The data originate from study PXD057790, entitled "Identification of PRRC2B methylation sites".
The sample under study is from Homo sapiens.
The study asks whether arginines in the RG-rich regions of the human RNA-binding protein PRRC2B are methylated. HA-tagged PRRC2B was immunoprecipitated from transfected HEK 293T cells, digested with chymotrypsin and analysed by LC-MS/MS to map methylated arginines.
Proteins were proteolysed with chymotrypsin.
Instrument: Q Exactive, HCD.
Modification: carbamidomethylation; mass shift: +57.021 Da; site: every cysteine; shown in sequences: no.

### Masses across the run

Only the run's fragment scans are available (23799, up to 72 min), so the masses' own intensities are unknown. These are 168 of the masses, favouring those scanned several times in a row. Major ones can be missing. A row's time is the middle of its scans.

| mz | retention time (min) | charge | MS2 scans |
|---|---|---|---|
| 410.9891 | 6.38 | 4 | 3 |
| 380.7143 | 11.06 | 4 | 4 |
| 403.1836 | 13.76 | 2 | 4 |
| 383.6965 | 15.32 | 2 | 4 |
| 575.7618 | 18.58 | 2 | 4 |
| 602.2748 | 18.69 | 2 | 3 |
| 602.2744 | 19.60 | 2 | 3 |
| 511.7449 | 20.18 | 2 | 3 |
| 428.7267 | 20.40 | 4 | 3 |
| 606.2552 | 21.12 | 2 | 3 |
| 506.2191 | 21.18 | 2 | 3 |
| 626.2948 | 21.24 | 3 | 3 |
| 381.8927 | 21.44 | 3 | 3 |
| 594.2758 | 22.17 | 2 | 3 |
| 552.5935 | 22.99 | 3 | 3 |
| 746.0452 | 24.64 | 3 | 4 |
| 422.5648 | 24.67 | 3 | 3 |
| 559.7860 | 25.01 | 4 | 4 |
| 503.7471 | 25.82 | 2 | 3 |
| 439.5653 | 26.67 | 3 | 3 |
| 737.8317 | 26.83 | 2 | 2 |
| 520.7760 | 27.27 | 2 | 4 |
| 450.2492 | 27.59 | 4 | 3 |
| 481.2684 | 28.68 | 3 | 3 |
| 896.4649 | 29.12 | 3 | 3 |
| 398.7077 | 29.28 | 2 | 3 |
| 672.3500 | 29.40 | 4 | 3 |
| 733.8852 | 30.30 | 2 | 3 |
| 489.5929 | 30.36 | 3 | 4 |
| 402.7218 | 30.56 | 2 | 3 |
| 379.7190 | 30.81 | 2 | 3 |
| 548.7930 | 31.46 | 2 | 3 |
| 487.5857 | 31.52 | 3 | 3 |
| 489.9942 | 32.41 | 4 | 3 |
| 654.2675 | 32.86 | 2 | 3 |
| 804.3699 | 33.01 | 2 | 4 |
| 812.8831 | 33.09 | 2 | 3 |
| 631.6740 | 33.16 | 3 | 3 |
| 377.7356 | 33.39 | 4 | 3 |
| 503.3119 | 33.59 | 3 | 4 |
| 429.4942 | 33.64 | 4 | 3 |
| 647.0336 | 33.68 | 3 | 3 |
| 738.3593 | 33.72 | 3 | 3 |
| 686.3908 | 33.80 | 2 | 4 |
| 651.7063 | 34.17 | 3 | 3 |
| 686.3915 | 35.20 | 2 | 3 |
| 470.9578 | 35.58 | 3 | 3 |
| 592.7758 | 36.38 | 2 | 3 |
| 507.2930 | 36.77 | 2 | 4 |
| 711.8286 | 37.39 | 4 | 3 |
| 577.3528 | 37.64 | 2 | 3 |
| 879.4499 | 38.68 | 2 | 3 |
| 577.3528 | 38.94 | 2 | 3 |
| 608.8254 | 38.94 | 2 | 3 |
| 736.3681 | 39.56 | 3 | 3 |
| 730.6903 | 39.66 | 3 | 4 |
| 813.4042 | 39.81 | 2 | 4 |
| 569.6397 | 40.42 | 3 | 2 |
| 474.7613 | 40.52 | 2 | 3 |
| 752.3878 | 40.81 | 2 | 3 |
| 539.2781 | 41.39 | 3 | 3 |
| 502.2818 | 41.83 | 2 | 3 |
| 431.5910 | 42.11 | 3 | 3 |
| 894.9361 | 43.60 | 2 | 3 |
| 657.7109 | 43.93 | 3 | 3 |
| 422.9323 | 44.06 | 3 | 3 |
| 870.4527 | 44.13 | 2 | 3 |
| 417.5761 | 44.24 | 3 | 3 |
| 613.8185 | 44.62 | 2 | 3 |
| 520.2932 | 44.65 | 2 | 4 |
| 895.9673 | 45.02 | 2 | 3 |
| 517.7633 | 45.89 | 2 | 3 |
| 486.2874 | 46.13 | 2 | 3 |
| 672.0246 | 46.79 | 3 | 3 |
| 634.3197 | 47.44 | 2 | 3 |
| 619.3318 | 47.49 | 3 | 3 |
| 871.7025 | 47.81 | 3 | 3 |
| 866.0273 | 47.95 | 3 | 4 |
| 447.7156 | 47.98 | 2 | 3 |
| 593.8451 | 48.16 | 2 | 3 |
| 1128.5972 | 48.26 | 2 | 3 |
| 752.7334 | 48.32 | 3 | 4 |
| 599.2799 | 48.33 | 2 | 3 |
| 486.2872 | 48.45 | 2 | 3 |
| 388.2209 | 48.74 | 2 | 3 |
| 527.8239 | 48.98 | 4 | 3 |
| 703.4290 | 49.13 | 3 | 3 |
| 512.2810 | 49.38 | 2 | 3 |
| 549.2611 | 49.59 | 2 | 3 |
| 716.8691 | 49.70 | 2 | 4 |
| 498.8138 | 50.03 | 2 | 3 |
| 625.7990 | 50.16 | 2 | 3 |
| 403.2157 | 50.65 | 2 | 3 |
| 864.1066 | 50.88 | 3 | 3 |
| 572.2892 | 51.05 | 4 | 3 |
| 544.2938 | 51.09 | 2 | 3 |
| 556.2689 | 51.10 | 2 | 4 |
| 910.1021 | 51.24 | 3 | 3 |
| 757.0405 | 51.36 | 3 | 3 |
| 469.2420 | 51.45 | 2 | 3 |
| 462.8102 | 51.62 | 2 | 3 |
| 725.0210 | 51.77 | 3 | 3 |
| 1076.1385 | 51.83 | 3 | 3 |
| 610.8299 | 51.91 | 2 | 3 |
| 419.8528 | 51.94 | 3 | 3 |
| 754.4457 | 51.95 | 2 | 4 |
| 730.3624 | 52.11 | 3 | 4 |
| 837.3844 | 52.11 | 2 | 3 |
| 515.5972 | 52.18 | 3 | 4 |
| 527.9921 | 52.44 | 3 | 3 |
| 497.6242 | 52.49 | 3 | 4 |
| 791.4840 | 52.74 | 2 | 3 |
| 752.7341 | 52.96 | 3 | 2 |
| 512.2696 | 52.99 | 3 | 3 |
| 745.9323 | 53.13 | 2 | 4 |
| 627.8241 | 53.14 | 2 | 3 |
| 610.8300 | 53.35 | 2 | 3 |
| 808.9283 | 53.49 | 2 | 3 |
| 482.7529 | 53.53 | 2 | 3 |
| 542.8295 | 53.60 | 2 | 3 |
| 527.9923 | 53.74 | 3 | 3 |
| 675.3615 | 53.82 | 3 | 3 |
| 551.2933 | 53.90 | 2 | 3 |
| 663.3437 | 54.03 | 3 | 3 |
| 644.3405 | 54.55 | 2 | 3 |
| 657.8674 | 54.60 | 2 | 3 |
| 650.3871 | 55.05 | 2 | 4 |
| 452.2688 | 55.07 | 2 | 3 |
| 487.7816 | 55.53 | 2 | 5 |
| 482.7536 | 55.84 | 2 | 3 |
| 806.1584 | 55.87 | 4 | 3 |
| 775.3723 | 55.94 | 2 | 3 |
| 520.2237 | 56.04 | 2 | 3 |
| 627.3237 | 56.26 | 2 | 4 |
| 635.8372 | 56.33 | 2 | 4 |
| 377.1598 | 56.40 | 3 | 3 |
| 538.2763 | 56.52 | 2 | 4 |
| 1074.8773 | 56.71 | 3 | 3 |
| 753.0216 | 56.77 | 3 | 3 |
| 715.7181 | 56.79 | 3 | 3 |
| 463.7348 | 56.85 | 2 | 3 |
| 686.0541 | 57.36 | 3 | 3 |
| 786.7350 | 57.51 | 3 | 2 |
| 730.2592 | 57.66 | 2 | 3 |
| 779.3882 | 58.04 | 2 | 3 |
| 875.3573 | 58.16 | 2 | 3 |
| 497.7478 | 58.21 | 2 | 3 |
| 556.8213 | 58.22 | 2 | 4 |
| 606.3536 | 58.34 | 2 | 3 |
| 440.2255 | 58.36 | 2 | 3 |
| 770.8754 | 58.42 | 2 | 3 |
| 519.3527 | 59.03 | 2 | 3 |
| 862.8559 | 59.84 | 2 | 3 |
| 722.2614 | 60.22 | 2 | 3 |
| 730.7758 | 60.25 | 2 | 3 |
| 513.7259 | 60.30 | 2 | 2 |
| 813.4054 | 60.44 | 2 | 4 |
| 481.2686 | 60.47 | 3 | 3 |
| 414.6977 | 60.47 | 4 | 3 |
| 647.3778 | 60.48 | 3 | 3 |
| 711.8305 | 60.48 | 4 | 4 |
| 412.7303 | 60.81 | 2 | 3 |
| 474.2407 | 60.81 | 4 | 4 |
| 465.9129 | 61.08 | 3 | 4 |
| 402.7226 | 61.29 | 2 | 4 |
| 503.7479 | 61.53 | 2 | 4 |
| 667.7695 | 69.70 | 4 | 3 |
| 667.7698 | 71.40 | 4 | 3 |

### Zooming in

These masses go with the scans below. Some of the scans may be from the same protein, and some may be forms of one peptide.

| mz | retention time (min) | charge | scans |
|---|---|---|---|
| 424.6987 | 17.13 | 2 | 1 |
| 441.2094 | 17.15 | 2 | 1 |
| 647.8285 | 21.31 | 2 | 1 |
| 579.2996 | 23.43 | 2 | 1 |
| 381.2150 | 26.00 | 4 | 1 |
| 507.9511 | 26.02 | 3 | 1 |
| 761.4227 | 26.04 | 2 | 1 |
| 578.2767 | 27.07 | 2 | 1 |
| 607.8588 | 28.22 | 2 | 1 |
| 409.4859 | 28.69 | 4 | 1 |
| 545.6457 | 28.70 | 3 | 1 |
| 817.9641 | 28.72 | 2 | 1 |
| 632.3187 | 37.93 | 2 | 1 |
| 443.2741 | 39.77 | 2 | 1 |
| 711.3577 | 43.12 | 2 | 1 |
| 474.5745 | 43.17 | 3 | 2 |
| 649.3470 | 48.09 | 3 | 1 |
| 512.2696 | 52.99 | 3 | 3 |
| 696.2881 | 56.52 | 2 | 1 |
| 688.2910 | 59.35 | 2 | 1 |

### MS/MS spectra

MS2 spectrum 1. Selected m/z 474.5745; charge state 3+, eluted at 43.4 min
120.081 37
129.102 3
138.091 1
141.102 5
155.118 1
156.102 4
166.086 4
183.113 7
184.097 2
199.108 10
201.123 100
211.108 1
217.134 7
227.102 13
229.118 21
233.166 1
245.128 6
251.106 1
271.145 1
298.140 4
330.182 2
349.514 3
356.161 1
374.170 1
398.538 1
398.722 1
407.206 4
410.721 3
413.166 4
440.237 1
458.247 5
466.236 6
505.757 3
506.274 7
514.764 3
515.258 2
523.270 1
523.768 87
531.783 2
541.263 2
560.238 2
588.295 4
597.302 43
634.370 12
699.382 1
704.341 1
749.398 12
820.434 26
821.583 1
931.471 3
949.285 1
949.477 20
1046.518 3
Peptide call: DLFPEADKVRTM, confident
From: Eukaryotic translation initiation factor 3 subunit C-like protein (EIF3CL, B5ME19) (or a close relative)
Explained peaks: y2+ 251.106, y3+ 407.206, y4+ 506.274, y5+ 634.370, y6+ 749.398, y7+ 820.434, y7++ 410.721, y8+ 949.477, y9++ 523.768, y9+++ 349.514, y10++ 597.302, y10+++ 398.538, b2+ 229.118, y4-NH3++ 245.128, y8-H2O+ 931.471, y8-H2O++ 466.236, y9-H2O++ 514.764, y9-NH3++ 515.258, y10-H2O++ 588.295, b2-H2O+ 211.108, a2+ 201.123, internal PE-CO 199.108, internal PE 227.102, internal PEA 298.140, internal FPE-H2O 356.161, internal FPE 374.170, internal PEAD 413.166, internal PEADK 541.263, imm F 120.081

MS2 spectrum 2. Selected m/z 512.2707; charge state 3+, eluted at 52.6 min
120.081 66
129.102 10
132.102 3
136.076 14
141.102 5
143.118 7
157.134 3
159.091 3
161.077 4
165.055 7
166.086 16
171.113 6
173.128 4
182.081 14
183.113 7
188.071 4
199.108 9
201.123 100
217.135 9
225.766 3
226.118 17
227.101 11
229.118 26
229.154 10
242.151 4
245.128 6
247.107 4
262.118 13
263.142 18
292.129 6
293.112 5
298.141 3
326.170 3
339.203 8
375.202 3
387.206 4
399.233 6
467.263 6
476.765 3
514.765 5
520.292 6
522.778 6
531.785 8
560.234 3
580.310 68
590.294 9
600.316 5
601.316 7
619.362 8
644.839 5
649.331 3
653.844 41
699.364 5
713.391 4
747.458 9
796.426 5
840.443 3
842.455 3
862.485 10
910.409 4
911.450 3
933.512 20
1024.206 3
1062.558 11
Relative to scan 1, this peptide measures about 113.09 Da heavier. Shared peaks include scan 1's b2+. Moved by the same mass: that scan's y3+ to 520.292 (y4+ here), y4+ to 619.362 (y5+ here), y5+ to 747.458 (y6+ here), y6+ to 862.485 (y7+ here), y7+ to 933.512 (y8+ here).
Peptide call: DLFPEADKVRTML, confident
From: Eukaryotic translation initiation factor 3 subunit C-like protein (EIF3CL, B5ME19) (or a close relative)
Explained peaks: y1+ 132.102, y2+ 263.142, y4+ 520.292, y5+ 619.362, y6+ 747.458, y7+ 862.485, y8+ 933.512, y8++ 467.263, y9+ 1062.558, y9++ 531.785, y10++ 580.310, y10+++ 387.206, y11++ 653.844, b2+ 229.118, y9-H2O++ 522.778, y11-H2O++ 644.839, a2+ 201.123, internal PE-CO 199.108, internal FP-CO 217.135, internal PE 227.101, internal FP 245.128, internal PEA 298.141, imm F 120.081

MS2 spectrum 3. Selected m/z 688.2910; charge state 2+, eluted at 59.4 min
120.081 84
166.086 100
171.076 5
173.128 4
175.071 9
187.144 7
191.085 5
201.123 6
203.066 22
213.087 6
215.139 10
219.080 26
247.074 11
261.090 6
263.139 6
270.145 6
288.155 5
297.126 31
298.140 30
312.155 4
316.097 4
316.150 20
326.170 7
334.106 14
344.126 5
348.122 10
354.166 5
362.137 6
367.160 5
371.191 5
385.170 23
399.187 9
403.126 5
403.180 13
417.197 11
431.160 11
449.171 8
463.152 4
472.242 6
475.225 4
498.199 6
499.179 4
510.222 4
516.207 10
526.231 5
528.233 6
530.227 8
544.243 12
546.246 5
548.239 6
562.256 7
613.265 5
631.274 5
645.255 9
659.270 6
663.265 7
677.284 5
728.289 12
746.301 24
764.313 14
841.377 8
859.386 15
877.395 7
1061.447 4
Peptide call: DSISMETLSDMF, confident
From: Eukaryotic translation initiation factor 3 subunit C-like protein (EIF3CL, B5ME19) (or a close relative)
Explained peaks: y1+ 166.086, y2+ 297.126, b2+ 203.066, b3+ 316.150, b4+ 403.180, b6+ 663.265, b7+ 764.313, b8+ 877.395, b3-H2O+ 298.140, b4-H2O+ 385.170, b5-H2O+ 516.207, b6-H2O+ 645.255, b7-H2O+ 746.301, b8-H2O+ 859.386, b10-H2O+ 1061.447, a2+ 175.071, a3+ 288.155, internal SI-CO 173.128, internal TL-CO 187.144, internal SM-CO 191.085, internal SI 201.123, internal TL 215.139, internal SM 219.080, internal DM 247.074, internal ME 261.090, internal SDM-H2O 316.097, internal SDM 334.106, internal MET-H2O 344.126, internal SME 348.122, internal MET 362.137, internal TLSD 417.197, internal SMET 449.171, internal METL 475.225, imm F 120.081

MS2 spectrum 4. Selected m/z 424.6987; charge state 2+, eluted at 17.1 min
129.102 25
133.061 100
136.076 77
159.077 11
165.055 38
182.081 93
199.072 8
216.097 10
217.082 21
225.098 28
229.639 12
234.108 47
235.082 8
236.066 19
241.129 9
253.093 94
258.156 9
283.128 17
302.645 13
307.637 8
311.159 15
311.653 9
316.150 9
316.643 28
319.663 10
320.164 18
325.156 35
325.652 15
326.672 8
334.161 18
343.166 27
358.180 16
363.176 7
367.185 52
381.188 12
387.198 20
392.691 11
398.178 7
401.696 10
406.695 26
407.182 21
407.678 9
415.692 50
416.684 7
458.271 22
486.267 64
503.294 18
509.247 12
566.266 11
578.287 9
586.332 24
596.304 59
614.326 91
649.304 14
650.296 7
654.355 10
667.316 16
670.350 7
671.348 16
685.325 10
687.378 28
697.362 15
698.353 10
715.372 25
Peptide call: DHKQGTY, confident
From: Eukaryotic translation initiation factor 3 subunit C-like protein (EIF3CL, B5ME19) (or a close relative)
Explained peaks: y1+ 182.081, y2+ 283.128, y5+ 596.304, y6++ 367.185, b2+ 253.093, b3+ 381.188, b4+ 509.247, b5+ 566.266, b6+ 667.316, b6++ 334.161, y6-H2O++ 358.180, b2-H2O+ 235.082, b3-H2O+ 363.176, b6-H2O+ 649.304, b6-NH3+ 650.296, b6-H2O++ 325.156, b6-NH3++ 325.652, a2+ 225.098, parent-H2O++ 415.692, internal GT 159.077, imm Y 136.076

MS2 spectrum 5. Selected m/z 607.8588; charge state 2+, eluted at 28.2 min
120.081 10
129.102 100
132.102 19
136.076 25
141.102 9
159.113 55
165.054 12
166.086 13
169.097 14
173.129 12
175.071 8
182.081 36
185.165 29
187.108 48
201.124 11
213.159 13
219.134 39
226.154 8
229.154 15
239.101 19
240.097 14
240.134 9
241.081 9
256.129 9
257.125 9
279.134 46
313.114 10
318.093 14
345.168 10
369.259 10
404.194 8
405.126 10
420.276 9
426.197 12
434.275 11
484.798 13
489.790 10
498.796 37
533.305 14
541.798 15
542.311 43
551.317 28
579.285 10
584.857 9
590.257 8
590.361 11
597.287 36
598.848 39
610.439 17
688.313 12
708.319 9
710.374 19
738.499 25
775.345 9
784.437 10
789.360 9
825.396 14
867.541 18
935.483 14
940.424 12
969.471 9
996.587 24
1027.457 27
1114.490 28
Peptide call: LVRKIQEESL, confident
From: Eukaryotic translation initiation factor 3 subunit C-like protein (EIF3CL, B5ME19) (or a close relative)
Explained peaks: y1+ 132.102, y2+ 219.134, y9++ 551.317, b2+ 213.159, b3+ 369.259, b5+ 610.439, b6+ 738.499, b7+ 867.541, b7++ 434.275, b8+ 996.587, b8++ 498.796, b9++ 542.311, y2-H2O+ 201.124, b8-H2O++ 489.790, b9-H2O++ 533.305, a2+ 185.165, parent-H2O++ 598.848

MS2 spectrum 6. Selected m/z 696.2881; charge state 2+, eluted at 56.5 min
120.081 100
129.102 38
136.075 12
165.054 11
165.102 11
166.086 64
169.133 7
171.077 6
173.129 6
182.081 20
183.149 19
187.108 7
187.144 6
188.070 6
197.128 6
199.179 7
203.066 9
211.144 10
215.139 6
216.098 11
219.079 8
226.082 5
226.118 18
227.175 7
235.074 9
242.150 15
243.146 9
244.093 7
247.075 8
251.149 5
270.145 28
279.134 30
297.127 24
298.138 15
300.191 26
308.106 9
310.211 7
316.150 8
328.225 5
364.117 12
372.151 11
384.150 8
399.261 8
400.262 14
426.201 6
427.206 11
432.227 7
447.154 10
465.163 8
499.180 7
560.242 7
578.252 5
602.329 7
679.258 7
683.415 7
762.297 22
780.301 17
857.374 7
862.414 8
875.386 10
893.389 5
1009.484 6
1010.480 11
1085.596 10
Compared with scan 3, the neutral mass is about 15.99 Da heavier. Shared peaks include scan 3's b2+, b3+, y1+ and y2+. Shifted by that mass: that scan's b6+ to 679.258, b7+ to 780.301, b8+ to 893.389.
Peptide call: DSISM[Oxidation]ETLSDMF, confident
From: Eukaryotic translation initiation factor 3 subunit C-like protein (EIF3CL, B5ME19) (or a close relative)
Explained peaks: y1+ 166.086, y2+ 297.127, y4+ 499.180, b2+ 203.066, b3+ 316.150, b6+ 679.258, b7+ 780.301, b8+ 893.389, b3-H2O+ 298.138, b7-H2O+ 762.297, b8-H2O+ 875.386, internal SM[Oxidation]E 364.117, internal SM[Oxidation]ET 465.163, imm F 120.081

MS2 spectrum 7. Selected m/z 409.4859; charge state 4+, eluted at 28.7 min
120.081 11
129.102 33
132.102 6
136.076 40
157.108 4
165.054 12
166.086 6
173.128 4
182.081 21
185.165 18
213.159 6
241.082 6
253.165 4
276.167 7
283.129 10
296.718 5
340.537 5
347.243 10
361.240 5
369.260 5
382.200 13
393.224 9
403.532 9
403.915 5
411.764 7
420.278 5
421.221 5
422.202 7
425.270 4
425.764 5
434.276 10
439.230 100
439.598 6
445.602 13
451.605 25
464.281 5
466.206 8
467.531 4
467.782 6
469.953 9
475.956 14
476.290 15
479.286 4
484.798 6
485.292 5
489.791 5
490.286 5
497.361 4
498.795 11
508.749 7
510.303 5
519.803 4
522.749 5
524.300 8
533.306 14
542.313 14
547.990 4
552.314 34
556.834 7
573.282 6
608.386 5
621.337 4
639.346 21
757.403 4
Compared with scan 5, this peptide measures about 420.21 Da heavier. Shared peaks include that scan's b2+, b3+, b7++, b8++ and b9++. Shifted by that mass: scan 5's y1+ to 552.314 (y4+ here), y2+ to 639.346 (y5+ here).
Peptide call: LVRKIQEESLRTY, confident
From: Eukaryotic translation initiation factor 3 subunit C-like protein (EIF3CL, B5ME19) (or a close relative)
Explained peaks: y1+ 182.081, y2+ 283.129, y3+ 439.230, y4+ 552.314, y5+ 639.346, b2+ 213.159, b3+ 369.260, b4+ 497.361, b7++ 434.276, b8++ 498.795, b9++ 542.313, b11+++ 451.605, b12+++ 485.292, y3-H2O+ 421.221, y3-NH3+ 422.202, y5-H2O+ 621.337, b5-H2O++ 296.718, b6-NH3++ 361.240, b7-H2O++ 425.270, b7-NH3++ 425.764, b8-H2O++ 489.791, b8-NH3++ 490.286, b9-H2O++ 533.306, a2+ 185.165, imm Y 136.076

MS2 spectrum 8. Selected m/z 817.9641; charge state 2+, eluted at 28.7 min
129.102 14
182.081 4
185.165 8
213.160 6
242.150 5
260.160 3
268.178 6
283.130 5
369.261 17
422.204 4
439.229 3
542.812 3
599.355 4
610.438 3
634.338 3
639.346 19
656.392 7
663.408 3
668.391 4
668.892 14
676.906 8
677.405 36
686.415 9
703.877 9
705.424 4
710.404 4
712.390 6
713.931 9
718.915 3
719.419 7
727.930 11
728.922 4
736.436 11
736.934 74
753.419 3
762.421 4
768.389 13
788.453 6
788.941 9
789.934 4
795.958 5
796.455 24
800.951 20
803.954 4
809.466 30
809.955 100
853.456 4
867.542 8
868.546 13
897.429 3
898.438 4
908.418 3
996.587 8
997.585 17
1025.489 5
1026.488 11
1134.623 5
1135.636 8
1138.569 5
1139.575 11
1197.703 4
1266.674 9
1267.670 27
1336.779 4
Same neutral mass as scan 7, at another charge and at about the same time. The peaks in common include that scan's b2+, b3+, y1+, y2+, y3+ and y5+.
Peptide call: LVRKIQEESLRTY, confident
From: Eukaryotic translation initiation factor 3 subunit C-like protein (EIF3CL, B5ME19) (or a close relative)
Explained peaks: y1+ 182.081, y2+ 283.130, y3+ 439.229, y5+ 639.346, y6+ 768.389, y7+ 897.429, y8+ 1025.489, y9+ 1138.569, y10+ 1266.674, b2+ 213.160, b3+ 369.261, b5+ 610.438, b7+ 867.542, b8+ 996.587, b11++ 676.906, y3-NH3+ 422.204, b11-NH3++ 668.391, b12-NH3++ 718.915, a2+ 185.165

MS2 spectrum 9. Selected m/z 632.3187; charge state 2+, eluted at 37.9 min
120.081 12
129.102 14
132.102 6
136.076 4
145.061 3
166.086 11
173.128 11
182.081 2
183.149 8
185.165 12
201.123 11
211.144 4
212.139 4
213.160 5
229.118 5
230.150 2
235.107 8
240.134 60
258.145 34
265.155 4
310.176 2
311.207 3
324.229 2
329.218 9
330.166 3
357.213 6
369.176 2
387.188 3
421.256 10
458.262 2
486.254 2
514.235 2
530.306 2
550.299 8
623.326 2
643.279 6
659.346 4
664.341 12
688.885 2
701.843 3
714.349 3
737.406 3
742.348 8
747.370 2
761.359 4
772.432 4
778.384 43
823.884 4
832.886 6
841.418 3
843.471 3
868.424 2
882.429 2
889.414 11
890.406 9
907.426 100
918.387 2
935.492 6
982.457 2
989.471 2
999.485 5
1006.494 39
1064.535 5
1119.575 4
Peptide call: GSLVENNERVF, confident
From: Eukaryotic translation initiation factor 3 subunit C-like protein (EIF3CL, B5ME19) (or a close relative)
Explained peaks: y1+ 166.086, y2+ 265.155, y3+ 421.256, y4+ 550.299, y5+ 664.341, y6+ 778.384, y7+ 907.426, y8+ 1006.494, y9+ 1119.575, b2+ 145.061, b3+ 258.145, b4+ 357.213, b5+ 486.254, b7+ 714.349, b9+ 999.485, y6-NH3+ 761.359, y7-H2O+ 889.414, y7-NH3+ 890.406, y8-NH3+ 989.471, b3-H2O+ 240.134, b9-NH3+ 982.457, a3+ 230.150, a4+ 329.218, a5+ 458.262, internal SL-CO 173.128, internal LV-CO 185.165, internal SL 201.123, internal LV 213.160, internal VE 229.118, internal NNER 514.235, imm F 120.081

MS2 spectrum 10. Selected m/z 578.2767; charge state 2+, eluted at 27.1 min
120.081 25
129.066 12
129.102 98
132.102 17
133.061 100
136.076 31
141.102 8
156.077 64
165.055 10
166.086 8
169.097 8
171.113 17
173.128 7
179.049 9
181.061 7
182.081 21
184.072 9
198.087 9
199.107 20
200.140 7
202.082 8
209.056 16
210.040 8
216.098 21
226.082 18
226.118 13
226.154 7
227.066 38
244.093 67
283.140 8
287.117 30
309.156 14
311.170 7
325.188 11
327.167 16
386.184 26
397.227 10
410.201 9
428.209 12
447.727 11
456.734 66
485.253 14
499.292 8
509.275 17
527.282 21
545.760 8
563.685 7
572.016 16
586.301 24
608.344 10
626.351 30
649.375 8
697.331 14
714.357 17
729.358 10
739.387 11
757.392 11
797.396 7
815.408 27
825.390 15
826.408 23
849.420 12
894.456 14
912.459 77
Peptide call: DQPTQTVVMH, confident
From: Eukaryotic translation initiation factor 3 subunit C-like protein (EIF3CL, B5ME19) (or a close relative)
Explained peaks: y1+ 156.077, y2+ 287.117, y3+ 386.184, y4+ 485.253, y5+ 586.301, y6+ 714.357, y7+ 815.408, y8+ 912.459, y8++ 456.734, b2+ 244.093, y6-NH3+ 697.331, y7-H2O+ 797.396, y8-H2O+ 894.456, y8-H2O++ 447.727, b2-H2O+ 226.082, b2-NH3+ 227.066, a2+ 216.098, internal PT-CO 171.113, internal PT 199.107, internal QP 226.118, internal QPT-H2O 309.156, internal QPT 327.167, internal PTQTV 527.282, internal PTQTVV 626.351

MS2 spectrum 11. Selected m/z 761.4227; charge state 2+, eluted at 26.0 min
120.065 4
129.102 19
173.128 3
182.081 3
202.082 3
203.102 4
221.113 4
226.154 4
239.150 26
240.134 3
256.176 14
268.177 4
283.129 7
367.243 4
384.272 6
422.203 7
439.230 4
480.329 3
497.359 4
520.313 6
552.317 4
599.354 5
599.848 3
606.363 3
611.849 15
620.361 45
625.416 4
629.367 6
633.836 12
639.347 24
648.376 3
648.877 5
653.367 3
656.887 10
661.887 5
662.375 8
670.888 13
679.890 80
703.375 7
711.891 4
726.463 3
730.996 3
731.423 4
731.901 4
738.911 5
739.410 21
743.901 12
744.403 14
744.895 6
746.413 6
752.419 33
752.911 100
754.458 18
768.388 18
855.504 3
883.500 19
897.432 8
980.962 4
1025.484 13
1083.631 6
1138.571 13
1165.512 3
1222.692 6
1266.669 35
Compared with scan 8, the neutral mass is about 113.08 Da lighter. Shared peaks include that scan's y2+, y3+, y5+, y6+, y7+, y8+, y9+ and y10+. Moved by the same mass, divided by the ion's charge: scan 8's b3+ to 256.176 (b2+ here), b5+ to 497.359 (b4+ here), b7+ to 754.458 (b6+ here), b8+ to 883.500 (b7+ here), b11++ to 620.361 (b10++ here).
Peptide call: VRKIQEESLRTY, confident
From: Eukaryotic translation initiation factor 3 subunit C-like protein (EIF3CL, B5ME19) (or a close relative)
Explained peaks: y1+ 182.081, y2+ 283.129, y3+ 439.230, y4+ 552.317, y5+ 639.347, y6+ 768.388, y7+ 897.432, y8+ 1025.484, y9+ 1138.571, y10+ 1266.669, y10++ 633.836, y11++ 711.891, b2+ 256.176, b3+ 384.272, b4+ 497.359, b5+ 625.416, b6+ 754.458, b7+ 883.500, b10++ 620.361, b11++ 670.888, y3-NH3+ 422.203, y11-NH3++ 703.375, b2-NH3+ 239.150, b3-NH3+ 367.243, b4-NH3+ 480.329, b10-NH3+ 1222.692, b10-NH3++ 611.849, b11-H2O++ 661.887, b11-NH3++ 662.375, a6+ 726.463, a7+ 855.504, parent-H2O++ 752.419, parent-NH3++ 752.911

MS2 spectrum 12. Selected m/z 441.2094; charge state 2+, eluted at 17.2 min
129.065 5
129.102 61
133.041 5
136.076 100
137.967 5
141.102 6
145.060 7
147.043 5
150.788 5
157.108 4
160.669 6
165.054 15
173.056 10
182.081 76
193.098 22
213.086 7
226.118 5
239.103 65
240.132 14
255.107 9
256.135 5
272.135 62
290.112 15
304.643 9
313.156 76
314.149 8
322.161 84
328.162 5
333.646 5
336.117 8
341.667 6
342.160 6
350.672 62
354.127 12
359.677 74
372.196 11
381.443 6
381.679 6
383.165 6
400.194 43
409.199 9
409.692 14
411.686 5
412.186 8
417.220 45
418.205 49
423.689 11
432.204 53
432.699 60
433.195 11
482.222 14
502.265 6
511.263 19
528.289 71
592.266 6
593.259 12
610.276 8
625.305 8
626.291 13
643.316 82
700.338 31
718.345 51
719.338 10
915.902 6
Peptide call: RDQKDGY, confident
From: Eukaryotic translation initiation factor 3 subunit C-like protein (EIF3CL, B5ME19) (or a close relative)
Explained peaks: y1+ 182.081, y2+ 239.103, y3+ 354.127, y4+ 482.222, b2+ 272.135, b3+ 400.194, b4+ 528.289, b5+ 643.316, b5++ 322.161, b6+ 700.338, b6++ 350.672, y3-H2O+ 336.117, y5-NH3+ 593.259, b2-NH3+ 255.107, b3-NH3+ 383.165, b4-NH3+ 511.263, b4-NH3++ 256.135, b5-H2O+ 625.305, b5-NH3+ 626.291, b5-H2O++ 313.156, b6-H2O++ 341.667, b6-NH3++ 342.160, a3+ 372.196, parent-H2O++ 432.204, parent-NH3++ 432.699, internal DG-CO 145.060, internal DG 173.056, imm Y 136.076

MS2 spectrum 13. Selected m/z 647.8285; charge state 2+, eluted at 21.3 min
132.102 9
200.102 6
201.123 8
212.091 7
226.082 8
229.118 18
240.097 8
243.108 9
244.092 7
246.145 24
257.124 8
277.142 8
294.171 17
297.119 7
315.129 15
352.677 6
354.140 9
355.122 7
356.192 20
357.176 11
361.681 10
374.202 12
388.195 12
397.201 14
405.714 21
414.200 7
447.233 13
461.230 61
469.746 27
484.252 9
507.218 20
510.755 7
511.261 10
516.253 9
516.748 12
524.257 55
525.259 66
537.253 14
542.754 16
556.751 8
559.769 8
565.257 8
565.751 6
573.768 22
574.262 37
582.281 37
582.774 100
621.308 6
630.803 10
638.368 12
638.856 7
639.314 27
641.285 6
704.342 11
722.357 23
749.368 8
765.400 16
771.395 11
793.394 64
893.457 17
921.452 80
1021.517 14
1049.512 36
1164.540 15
Peptide call: HRTEPTAQQNL, confident
From: Eukaryotic translation initiation factor 3 subunit C-like protein (EIF3CL, B5ME19) (or a close relative)
Explained peaks: y1+ 132.102, y2+ 246.145, y3+ 374.202, y7+ 771.395, b4+ 524.257, b5+ 621.308, b6+ 722.357, b6++ 361.681, b7+ 793.394, b7++ 397.201, b8+ 921.452, b8++ 461.230, b9+ 1049.512, b9++ 525.259, b10++ 582.281, y2-NH3+ 229.118, y3-H2O+ 356.192, y3-NH3+ 357.176, y4-H2O+ 484.252, b2-NH3+ 277.142, b6-H2O+ 704.342, b6-H2O++ 352.677, b7-H2O++ 388.195, b9-H2O++ 516.253, b9-NH3++ 516.748, b10-NH3++ 573.768, a7+ 765.400, a8+ 893.457, a9+ 1021.517, parent-NH3++ 639.314, internal AQ 200.102, internal QN 243.108, internal QQ 257.124

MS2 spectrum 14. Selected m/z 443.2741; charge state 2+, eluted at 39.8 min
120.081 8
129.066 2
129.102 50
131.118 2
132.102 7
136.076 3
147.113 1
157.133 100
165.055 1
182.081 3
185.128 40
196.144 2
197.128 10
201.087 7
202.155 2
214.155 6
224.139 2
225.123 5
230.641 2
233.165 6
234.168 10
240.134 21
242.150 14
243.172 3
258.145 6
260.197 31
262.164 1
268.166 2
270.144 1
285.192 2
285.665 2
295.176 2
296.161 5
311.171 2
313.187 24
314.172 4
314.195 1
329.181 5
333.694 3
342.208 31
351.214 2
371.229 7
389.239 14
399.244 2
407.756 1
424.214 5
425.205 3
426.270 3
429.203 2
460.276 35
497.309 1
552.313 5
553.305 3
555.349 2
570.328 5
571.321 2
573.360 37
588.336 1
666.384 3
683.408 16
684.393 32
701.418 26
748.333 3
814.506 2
Peptide call: ALQLAEKL, confident
From: Eukaryotic translation initiation factor 3 subunit C-like protein (EIF3CL, B5ME19) (or a close relative)
Explained peaks: y1+ 132.102, y2+ 260.197, y3+ 389.239, y4+ 460.276, y4++ 230.641, y5+ 573.360, y6+ 701.418, y6++ 351.214, y7+ 814.506, y7++ 407.756, b2+ 185.128, b3+ 313.187, b4+ 426.270, b5+ 497.309, y2-NH3+ 243.172, y3-H2O+ 371.229, y5-H2O+ 555.349, y6-H2O+ 683.408, y6-NH3+ 684.393, y6-H2O++ 342.208, y7-NH3++ 399.244, b3-H2O+ 295.176, b3-NH3+ 296.161, a2+ 157.133, a3+ 285.192, internal AE 201.087, internal LQ-CO 214.155, internal EK-H2O 240.134, internal LQ 242.150, internal EK 258.145, internal AEK-H2O 311.171, internal LAE 314.172, internal AEK 329.181

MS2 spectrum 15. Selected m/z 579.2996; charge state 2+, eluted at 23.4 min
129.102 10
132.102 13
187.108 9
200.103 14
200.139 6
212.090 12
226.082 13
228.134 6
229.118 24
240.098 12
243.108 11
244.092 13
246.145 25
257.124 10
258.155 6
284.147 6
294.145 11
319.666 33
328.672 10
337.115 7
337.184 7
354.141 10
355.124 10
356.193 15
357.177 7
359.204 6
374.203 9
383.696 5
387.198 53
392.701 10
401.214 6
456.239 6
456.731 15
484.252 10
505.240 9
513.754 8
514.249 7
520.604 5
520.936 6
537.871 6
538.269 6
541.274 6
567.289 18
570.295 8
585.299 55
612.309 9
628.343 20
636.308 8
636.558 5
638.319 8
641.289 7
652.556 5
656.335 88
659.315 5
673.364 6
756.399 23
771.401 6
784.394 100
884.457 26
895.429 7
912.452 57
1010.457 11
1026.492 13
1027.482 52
Relative to scan 13, the neutral mass is about 137.06 Da lighter. Shared peaks include that scan's y1+, y2+, y3+ and y7+. Moved by the same mass, divided by the ion's charge: scan 13's b4+ to 387.198 (b3+ here), b5+ to 484.252 (b4+ here), b6+ to 585.299 (b5+ here), b7+ to 656.335 (b6+ here), b7++ to 328.672 (b6++ here).
Peptide call: RTEPTAQQNL, confident
From: Eukaryotic translation initiation factor 3 subunit C-like protein (EIF3CL, B5ME19) (or a close relative)
Explained peaks: y1+ 132.102, y2+ 246.145, y3+ 374.203, y7+ 771.401, b2+ 258.155, b3+ 387.198, b4+ 484.252, b5+ 585.299, b6+ 656.335, b6++ 328.672, b7+ 784.394, b7++ 392.701, b8+ 912.452, b8++ 456.731, b9+ 1026.492, b9++ 513.754, y2-H2O+ 228.134, y2-NH3+ 229.118, y3-H2O+ 356.193, y3-NH3+ 357.177, b5-H2O+ 567.289, b5-H2O++ 284.147, b6-H2O+ 638.319, b6-H2O++ 319.666, b7-H2O++ 383.696, b8-NH3+ 895.429, b9-NH3++ 505.240, a3+ 359.204, a6+ 628.343, a7+ 756.399, a8+ 884.457, parent-H2O++ 570.295, internal AQ 200.103, internal QN 243.108, internal QQ 257.124

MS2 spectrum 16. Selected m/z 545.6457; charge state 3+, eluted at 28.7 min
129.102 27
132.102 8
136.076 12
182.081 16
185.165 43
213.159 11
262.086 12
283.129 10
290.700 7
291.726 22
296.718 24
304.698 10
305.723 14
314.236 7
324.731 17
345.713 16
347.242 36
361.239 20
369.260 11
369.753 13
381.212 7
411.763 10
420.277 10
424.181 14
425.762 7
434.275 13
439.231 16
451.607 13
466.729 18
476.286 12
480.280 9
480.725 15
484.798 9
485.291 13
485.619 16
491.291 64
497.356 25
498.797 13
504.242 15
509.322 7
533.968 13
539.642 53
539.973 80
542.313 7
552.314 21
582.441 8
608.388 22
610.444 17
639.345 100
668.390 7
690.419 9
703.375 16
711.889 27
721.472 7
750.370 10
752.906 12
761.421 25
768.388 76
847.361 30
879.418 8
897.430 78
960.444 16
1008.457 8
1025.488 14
Same neutral mass as scan 7, in a different charge state and at about the same time. Shared peaks include scan 7's b7++, b8++, b9++, y1+, y2+, y3+, y4+ and y5+.
Peptide call: LVRKIQEESLRTY, confident
From: Eukaryotic translation initiation factor 3 subunit C-like protein (EIF3CL, B5ME19) (or a close relative)
Explained peaks: y1+ 182.081, y2+ 283.129, y3+ 439.231, y4+ 552.314, y5+ 639.345, y6+ 768.388, y7+ 897.430, y8+ 1025.488, y11++ 711.889, y12++ 761.421, b2+ 213.159, b3+ 369.260, b4+ 497.356, b5+ 610.444, b5++ 305.723, b6++ 369.753, b7++ 434.275, b8++ 498.797, b9++ 542.313, y6-H2O+ 750.370, y7-H2O+ 879.418, y8-NH3+ 1008.457, y8-H2O++ 504.242, y11-NH3++ 703.375, y12-NH3++ 752.906, b5-H2O++ 296.718, b6-NH3+ 721.472, b6-NH3++ 361.239, b7-NH3++ 425.762, b11-NH3++ 668.390, a2+ 185.165, a5+ 582.441, parent-H2O+++ 539.642, parent-NH3+++ 539.973, imm Y 136.076

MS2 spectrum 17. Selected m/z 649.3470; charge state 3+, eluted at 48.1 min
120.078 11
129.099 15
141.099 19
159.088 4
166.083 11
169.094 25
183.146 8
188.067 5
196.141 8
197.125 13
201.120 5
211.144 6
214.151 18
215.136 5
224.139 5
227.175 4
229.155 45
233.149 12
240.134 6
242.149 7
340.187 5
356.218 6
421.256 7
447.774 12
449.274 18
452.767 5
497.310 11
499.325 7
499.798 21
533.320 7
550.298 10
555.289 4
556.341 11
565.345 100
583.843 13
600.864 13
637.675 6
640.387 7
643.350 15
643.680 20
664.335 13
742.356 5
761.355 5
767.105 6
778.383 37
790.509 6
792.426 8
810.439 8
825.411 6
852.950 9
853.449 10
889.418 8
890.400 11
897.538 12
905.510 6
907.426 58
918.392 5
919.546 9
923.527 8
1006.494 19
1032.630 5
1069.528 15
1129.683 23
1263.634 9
Compared with scan 9, this peptide measures about 682.40 Da heavier. The peaks in common include scan 9's y3+, y4+, y5+, y6+, y7+ and y8+.
Peptide call: QLAEKLGSLVENNERVF, confident
From: Eukaryotic translation initiation factor 3 subunit C-like protein (EIF3CL, B5ME19) (or a close relative)
Explained peaks: y3+ 421.256, y4+ 550.298, y5+ 664.335, y6+ 778.383, y7+ 907.426, y8+ 1006.494, y11+ 1263.634, y15++ 852.950, b2+ 242.149, y6-NH3+ 761.355, y7-H2O+ 889.418, y7-NH3+ 890.400, b2-H2O+ 224.139, b8-NH3+ 810.439, b9-NH3+ 923.527, parent-H2O+++ 643.350, parent-NH3+++ 643.680, y15++ 13C 853.449

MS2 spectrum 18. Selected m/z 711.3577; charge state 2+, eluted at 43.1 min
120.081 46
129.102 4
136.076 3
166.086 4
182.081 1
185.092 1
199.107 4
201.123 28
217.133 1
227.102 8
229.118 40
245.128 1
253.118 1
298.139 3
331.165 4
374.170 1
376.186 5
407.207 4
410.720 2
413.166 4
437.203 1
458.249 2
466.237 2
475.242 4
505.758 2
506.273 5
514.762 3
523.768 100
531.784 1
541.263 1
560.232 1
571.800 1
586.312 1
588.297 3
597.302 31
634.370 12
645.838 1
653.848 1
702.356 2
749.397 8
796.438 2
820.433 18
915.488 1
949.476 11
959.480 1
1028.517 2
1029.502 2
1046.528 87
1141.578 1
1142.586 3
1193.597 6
Same neutral mass as scan 1, at another charge and at about the same time. Shared peaks include that scan's y4+, y5+, y6+, y7+, y7++, y8+, y9++ and y10++.
Peptide call: DLFPEADKVRTM, confident
From: Eukaryotic translation initiation factor 3 subunit C-like protein (EIF3CL, B5ME19) (or a close relative)
Explained peaks: y3+ 407.207, y4+ 506.273, y5+ 634.370, y6+ 749.397, y7+ 820.433, y7++ 410.720, y8+ 949.476, y8++ 475.242, y9+ 1046.528, y9++ 523.768, y10+ 1193.597, y10++ 597.302, y11++ 653.848, b2+ 229.118, b3+ 376.186, b10++ 586.312, y8-H2O++ 466.237, y9-H2O+ 1028.517, y9-NH3+ 1029.502, y9-H2O++ 514.762, y10-H2O++ 588.297, a2+ 201.123, parent-H2O++ 702.356, internal PE-CO 199.107, internal FP-CO 217.133, internal PE 227.102, internal FP 245.128, internal PEA 298.139, internal FPE 374.170, internal PEAD 413.166, internal PEADK 541.263, imm F 120.081

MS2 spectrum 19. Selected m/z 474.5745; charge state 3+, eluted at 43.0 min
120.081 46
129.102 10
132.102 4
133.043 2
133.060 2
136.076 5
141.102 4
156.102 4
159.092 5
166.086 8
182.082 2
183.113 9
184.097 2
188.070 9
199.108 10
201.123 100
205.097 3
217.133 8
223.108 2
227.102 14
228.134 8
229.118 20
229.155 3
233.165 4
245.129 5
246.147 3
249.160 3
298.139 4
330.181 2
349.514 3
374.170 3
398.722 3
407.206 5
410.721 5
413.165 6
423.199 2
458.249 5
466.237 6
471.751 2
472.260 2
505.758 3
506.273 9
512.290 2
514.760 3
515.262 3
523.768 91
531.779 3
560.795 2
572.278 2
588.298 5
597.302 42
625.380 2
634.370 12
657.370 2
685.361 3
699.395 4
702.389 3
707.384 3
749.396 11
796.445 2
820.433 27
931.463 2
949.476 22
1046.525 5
The same precursor as scan 1 and at about the same time. Recurring here: that scan's y5+, y6+, y7+, y7++, y8+, y9++, y9+++ and y10++.
Peptide call: DLFPEADKVRTM, confident
From: Eukaryotic translation initiation factor 3 subunit C-like protein (EIF3CL, B5ME19) (or a close relative)
Explained peaks: y3+ 407.206, y4+ 506.273, y5+ 634.370, y6+ 749.396, y7+ 820.433, y7++ 410.721, y8+ 949.476, y9+ 1046.525, y9++ 523.768, y9+++ 349.514, y10++ 597.302, b2+ 229.118, y4-NH3++ 245.129, y8-H2O+ 931.463, y8-H2O++ 466.237, y9-H2O++ 514.760, y10-H2O++ 588.298, a2+ 201.123, internal PE-CO 199.108, internal PE 227.102, internal PEA 298.139, internal FPE 374.170, internal PEAD 413.165, imm F 120.081, y9-H2O++ 13C 515.262

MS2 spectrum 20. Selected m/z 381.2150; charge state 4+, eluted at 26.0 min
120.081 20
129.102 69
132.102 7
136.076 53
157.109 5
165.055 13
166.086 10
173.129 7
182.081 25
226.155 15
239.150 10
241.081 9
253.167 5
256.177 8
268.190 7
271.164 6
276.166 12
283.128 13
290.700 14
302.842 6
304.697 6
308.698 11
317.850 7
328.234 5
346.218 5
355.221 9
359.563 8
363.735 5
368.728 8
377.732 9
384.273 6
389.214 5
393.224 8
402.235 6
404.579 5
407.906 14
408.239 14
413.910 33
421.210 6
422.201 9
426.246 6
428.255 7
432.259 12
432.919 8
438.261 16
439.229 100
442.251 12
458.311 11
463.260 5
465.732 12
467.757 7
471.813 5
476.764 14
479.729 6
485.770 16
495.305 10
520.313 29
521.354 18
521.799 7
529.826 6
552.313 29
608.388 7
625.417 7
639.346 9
The same neutral mass as scan 11, at another charge and at about the same time. Recurring here: that scan's b2+, b3+, b5+, y1+, y2+, y3+, y4+ and y5+.
Peptide call: VRKIQEESLRTY, confident
From: Eukaryotic translation initiation factor 3 subunit C-like protein (EIF3CL, B5ME19) (or a close relative)
Explained peaks: y1+ 182.081, y2+ 283.128, y3+ 439.229, y4+ 552.313, y5+ 639.346, b2+ 256.177, b3+ 384.273, b5+ 625.417, b6++ 377.732, b7++ 442.251, b8++ 485.770, b10+++ 413.910, y3-NH3+ 422.201, b2-NH3+ 239.150, b2-NH3++ 120.081, b5-NH3+ 608.388, b5-NH3++ 304.697, b6-H2O++ 368.728, b8-H2O++ 476.764, imm Y 136.076

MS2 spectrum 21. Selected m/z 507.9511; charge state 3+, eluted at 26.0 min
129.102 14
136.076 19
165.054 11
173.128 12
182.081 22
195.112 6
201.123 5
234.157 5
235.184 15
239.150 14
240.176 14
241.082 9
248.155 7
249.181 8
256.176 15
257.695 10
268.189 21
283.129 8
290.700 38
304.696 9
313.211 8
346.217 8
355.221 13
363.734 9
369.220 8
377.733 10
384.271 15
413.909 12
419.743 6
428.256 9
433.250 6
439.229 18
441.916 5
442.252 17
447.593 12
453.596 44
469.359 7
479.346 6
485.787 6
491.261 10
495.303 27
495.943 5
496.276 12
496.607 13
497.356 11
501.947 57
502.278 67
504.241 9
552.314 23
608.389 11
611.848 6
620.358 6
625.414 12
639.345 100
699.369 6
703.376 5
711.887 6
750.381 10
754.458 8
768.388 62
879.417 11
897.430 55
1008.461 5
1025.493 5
The same neutral mass as scan 20, at another charge and at about the same time. Shared peaks include that scan's b5+, b6++, b7++, y1+, y2+, y3+, y4+ and y5+.
Peptide call: VRKIQEESLRTY, confident
From: Eukaryotic translation initiation factor 3 subunit C-like protein (EIF3CL, B5ME19) (or a close relative)
Explained peaks: y1+ 182.081, y2+ 283.129, y3+ 439.229, y4+ 552.314, y5+ 639.345, y6+ 768.388, y7+ 897.430, y8+ 1025.493, y11++ 711.887, b2+ 256.176, b3+ 384.271, b4+ 497.356, b4++ 249.181, b5+ 625.414, b5++ 313.211, b6+ 754.458, b6++ 377.733, b7++ 442.252, b10++ 620.358, y6-H2O+ 750.381, y7-H2O+ 879.417, y8-NH3+ 1008.461, y8-H2O++ 504.241, y11-NH3++ 703.376, b2-NH3+ 239.150, b4-H2O+ 479.346, b4-H2O++ 240.176, b5-NH3+ 608.389, b5-NH3++ 304.696, b6-NH3++ 369.220, b7-H2O++ 433.250, b10-NH3++ 611.848, a4+ 469.359, parent-H2O+++ 501.947, parent-NH3+++ 502.278, internal SL-CO 173.128, internal SL 201.123, imm Y 136.076

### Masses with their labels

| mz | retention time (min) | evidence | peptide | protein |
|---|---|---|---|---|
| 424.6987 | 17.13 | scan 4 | DHKQGTY | EIF3CL (or a close relative) |
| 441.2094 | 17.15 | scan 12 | RDQKDGY | EIF3CL (or a close relative) |
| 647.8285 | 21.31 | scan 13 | HRTEPTAQQNL | EIF3CL (or a close relative) |
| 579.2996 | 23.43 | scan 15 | RTEPTAQQNL | EIF3CL (or a close relative) |
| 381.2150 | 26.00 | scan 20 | VRKIQEESLRTY | EIF3CL (or a close relative) |
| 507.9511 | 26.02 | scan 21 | VRKIQEESLRTY | EIF3CL (or a close relative) |
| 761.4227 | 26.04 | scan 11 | VRKIQEESLRTY | EIF3CL (or a close relative) |
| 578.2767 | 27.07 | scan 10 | DQPTQTVVMH | EIF3CL (or a close relative) |
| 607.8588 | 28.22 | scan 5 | LVRKIQEESL | EIF3CL (or a close relative) |
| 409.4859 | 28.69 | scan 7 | LVRKIQEESLRTY | EIF3CL (or a close relative) |
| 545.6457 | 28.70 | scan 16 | LVRKIQEESLRTY | EIF3CL (or a close relative) |
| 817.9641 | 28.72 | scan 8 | LVRKIQEESLRTY | EIF3CL (or a close relative) |
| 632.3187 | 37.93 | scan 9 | GSLVENNERVF | EIF3CL (or a close relative) |
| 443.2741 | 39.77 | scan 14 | ALQLAEKL | EIF3CL (or a close relative) |
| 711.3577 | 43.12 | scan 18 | DLFPEADKVRTM | EIF3CL (or a close relative) |
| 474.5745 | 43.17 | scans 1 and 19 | DLFPEADKVRTM | EIF3CL (or a close relative) |
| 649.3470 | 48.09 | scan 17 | QLAEKLGSLVENNERVF | EIF3CL (or a close relative) |
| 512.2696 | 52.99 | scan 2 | DLFPEADKVRTML | EIF3CL (or a close relative) |
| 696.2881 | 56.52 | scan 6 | DSISM[Oxidation]ETLSDMF | EIF3CL (or a close relative) |
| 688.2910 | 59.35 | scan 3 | DSISMETLSDMF | EIF3CL (or a close relative) |

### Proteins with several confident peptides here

- Scans 1, 2, 3, 4, 5, 6, 7, 8, 9, 10, 11, 12, 13, 14, 15, 16, 17, 18, 19, 20 and 21: 14 peptides of Eukaryotic translation initiation factor 3 subunit C-like protein (EIF3CL, B5ME19). These scans cover residues 768-792, 801-812, 837-882 and 887-893 of its 914 residues. Each could also come from a close relative.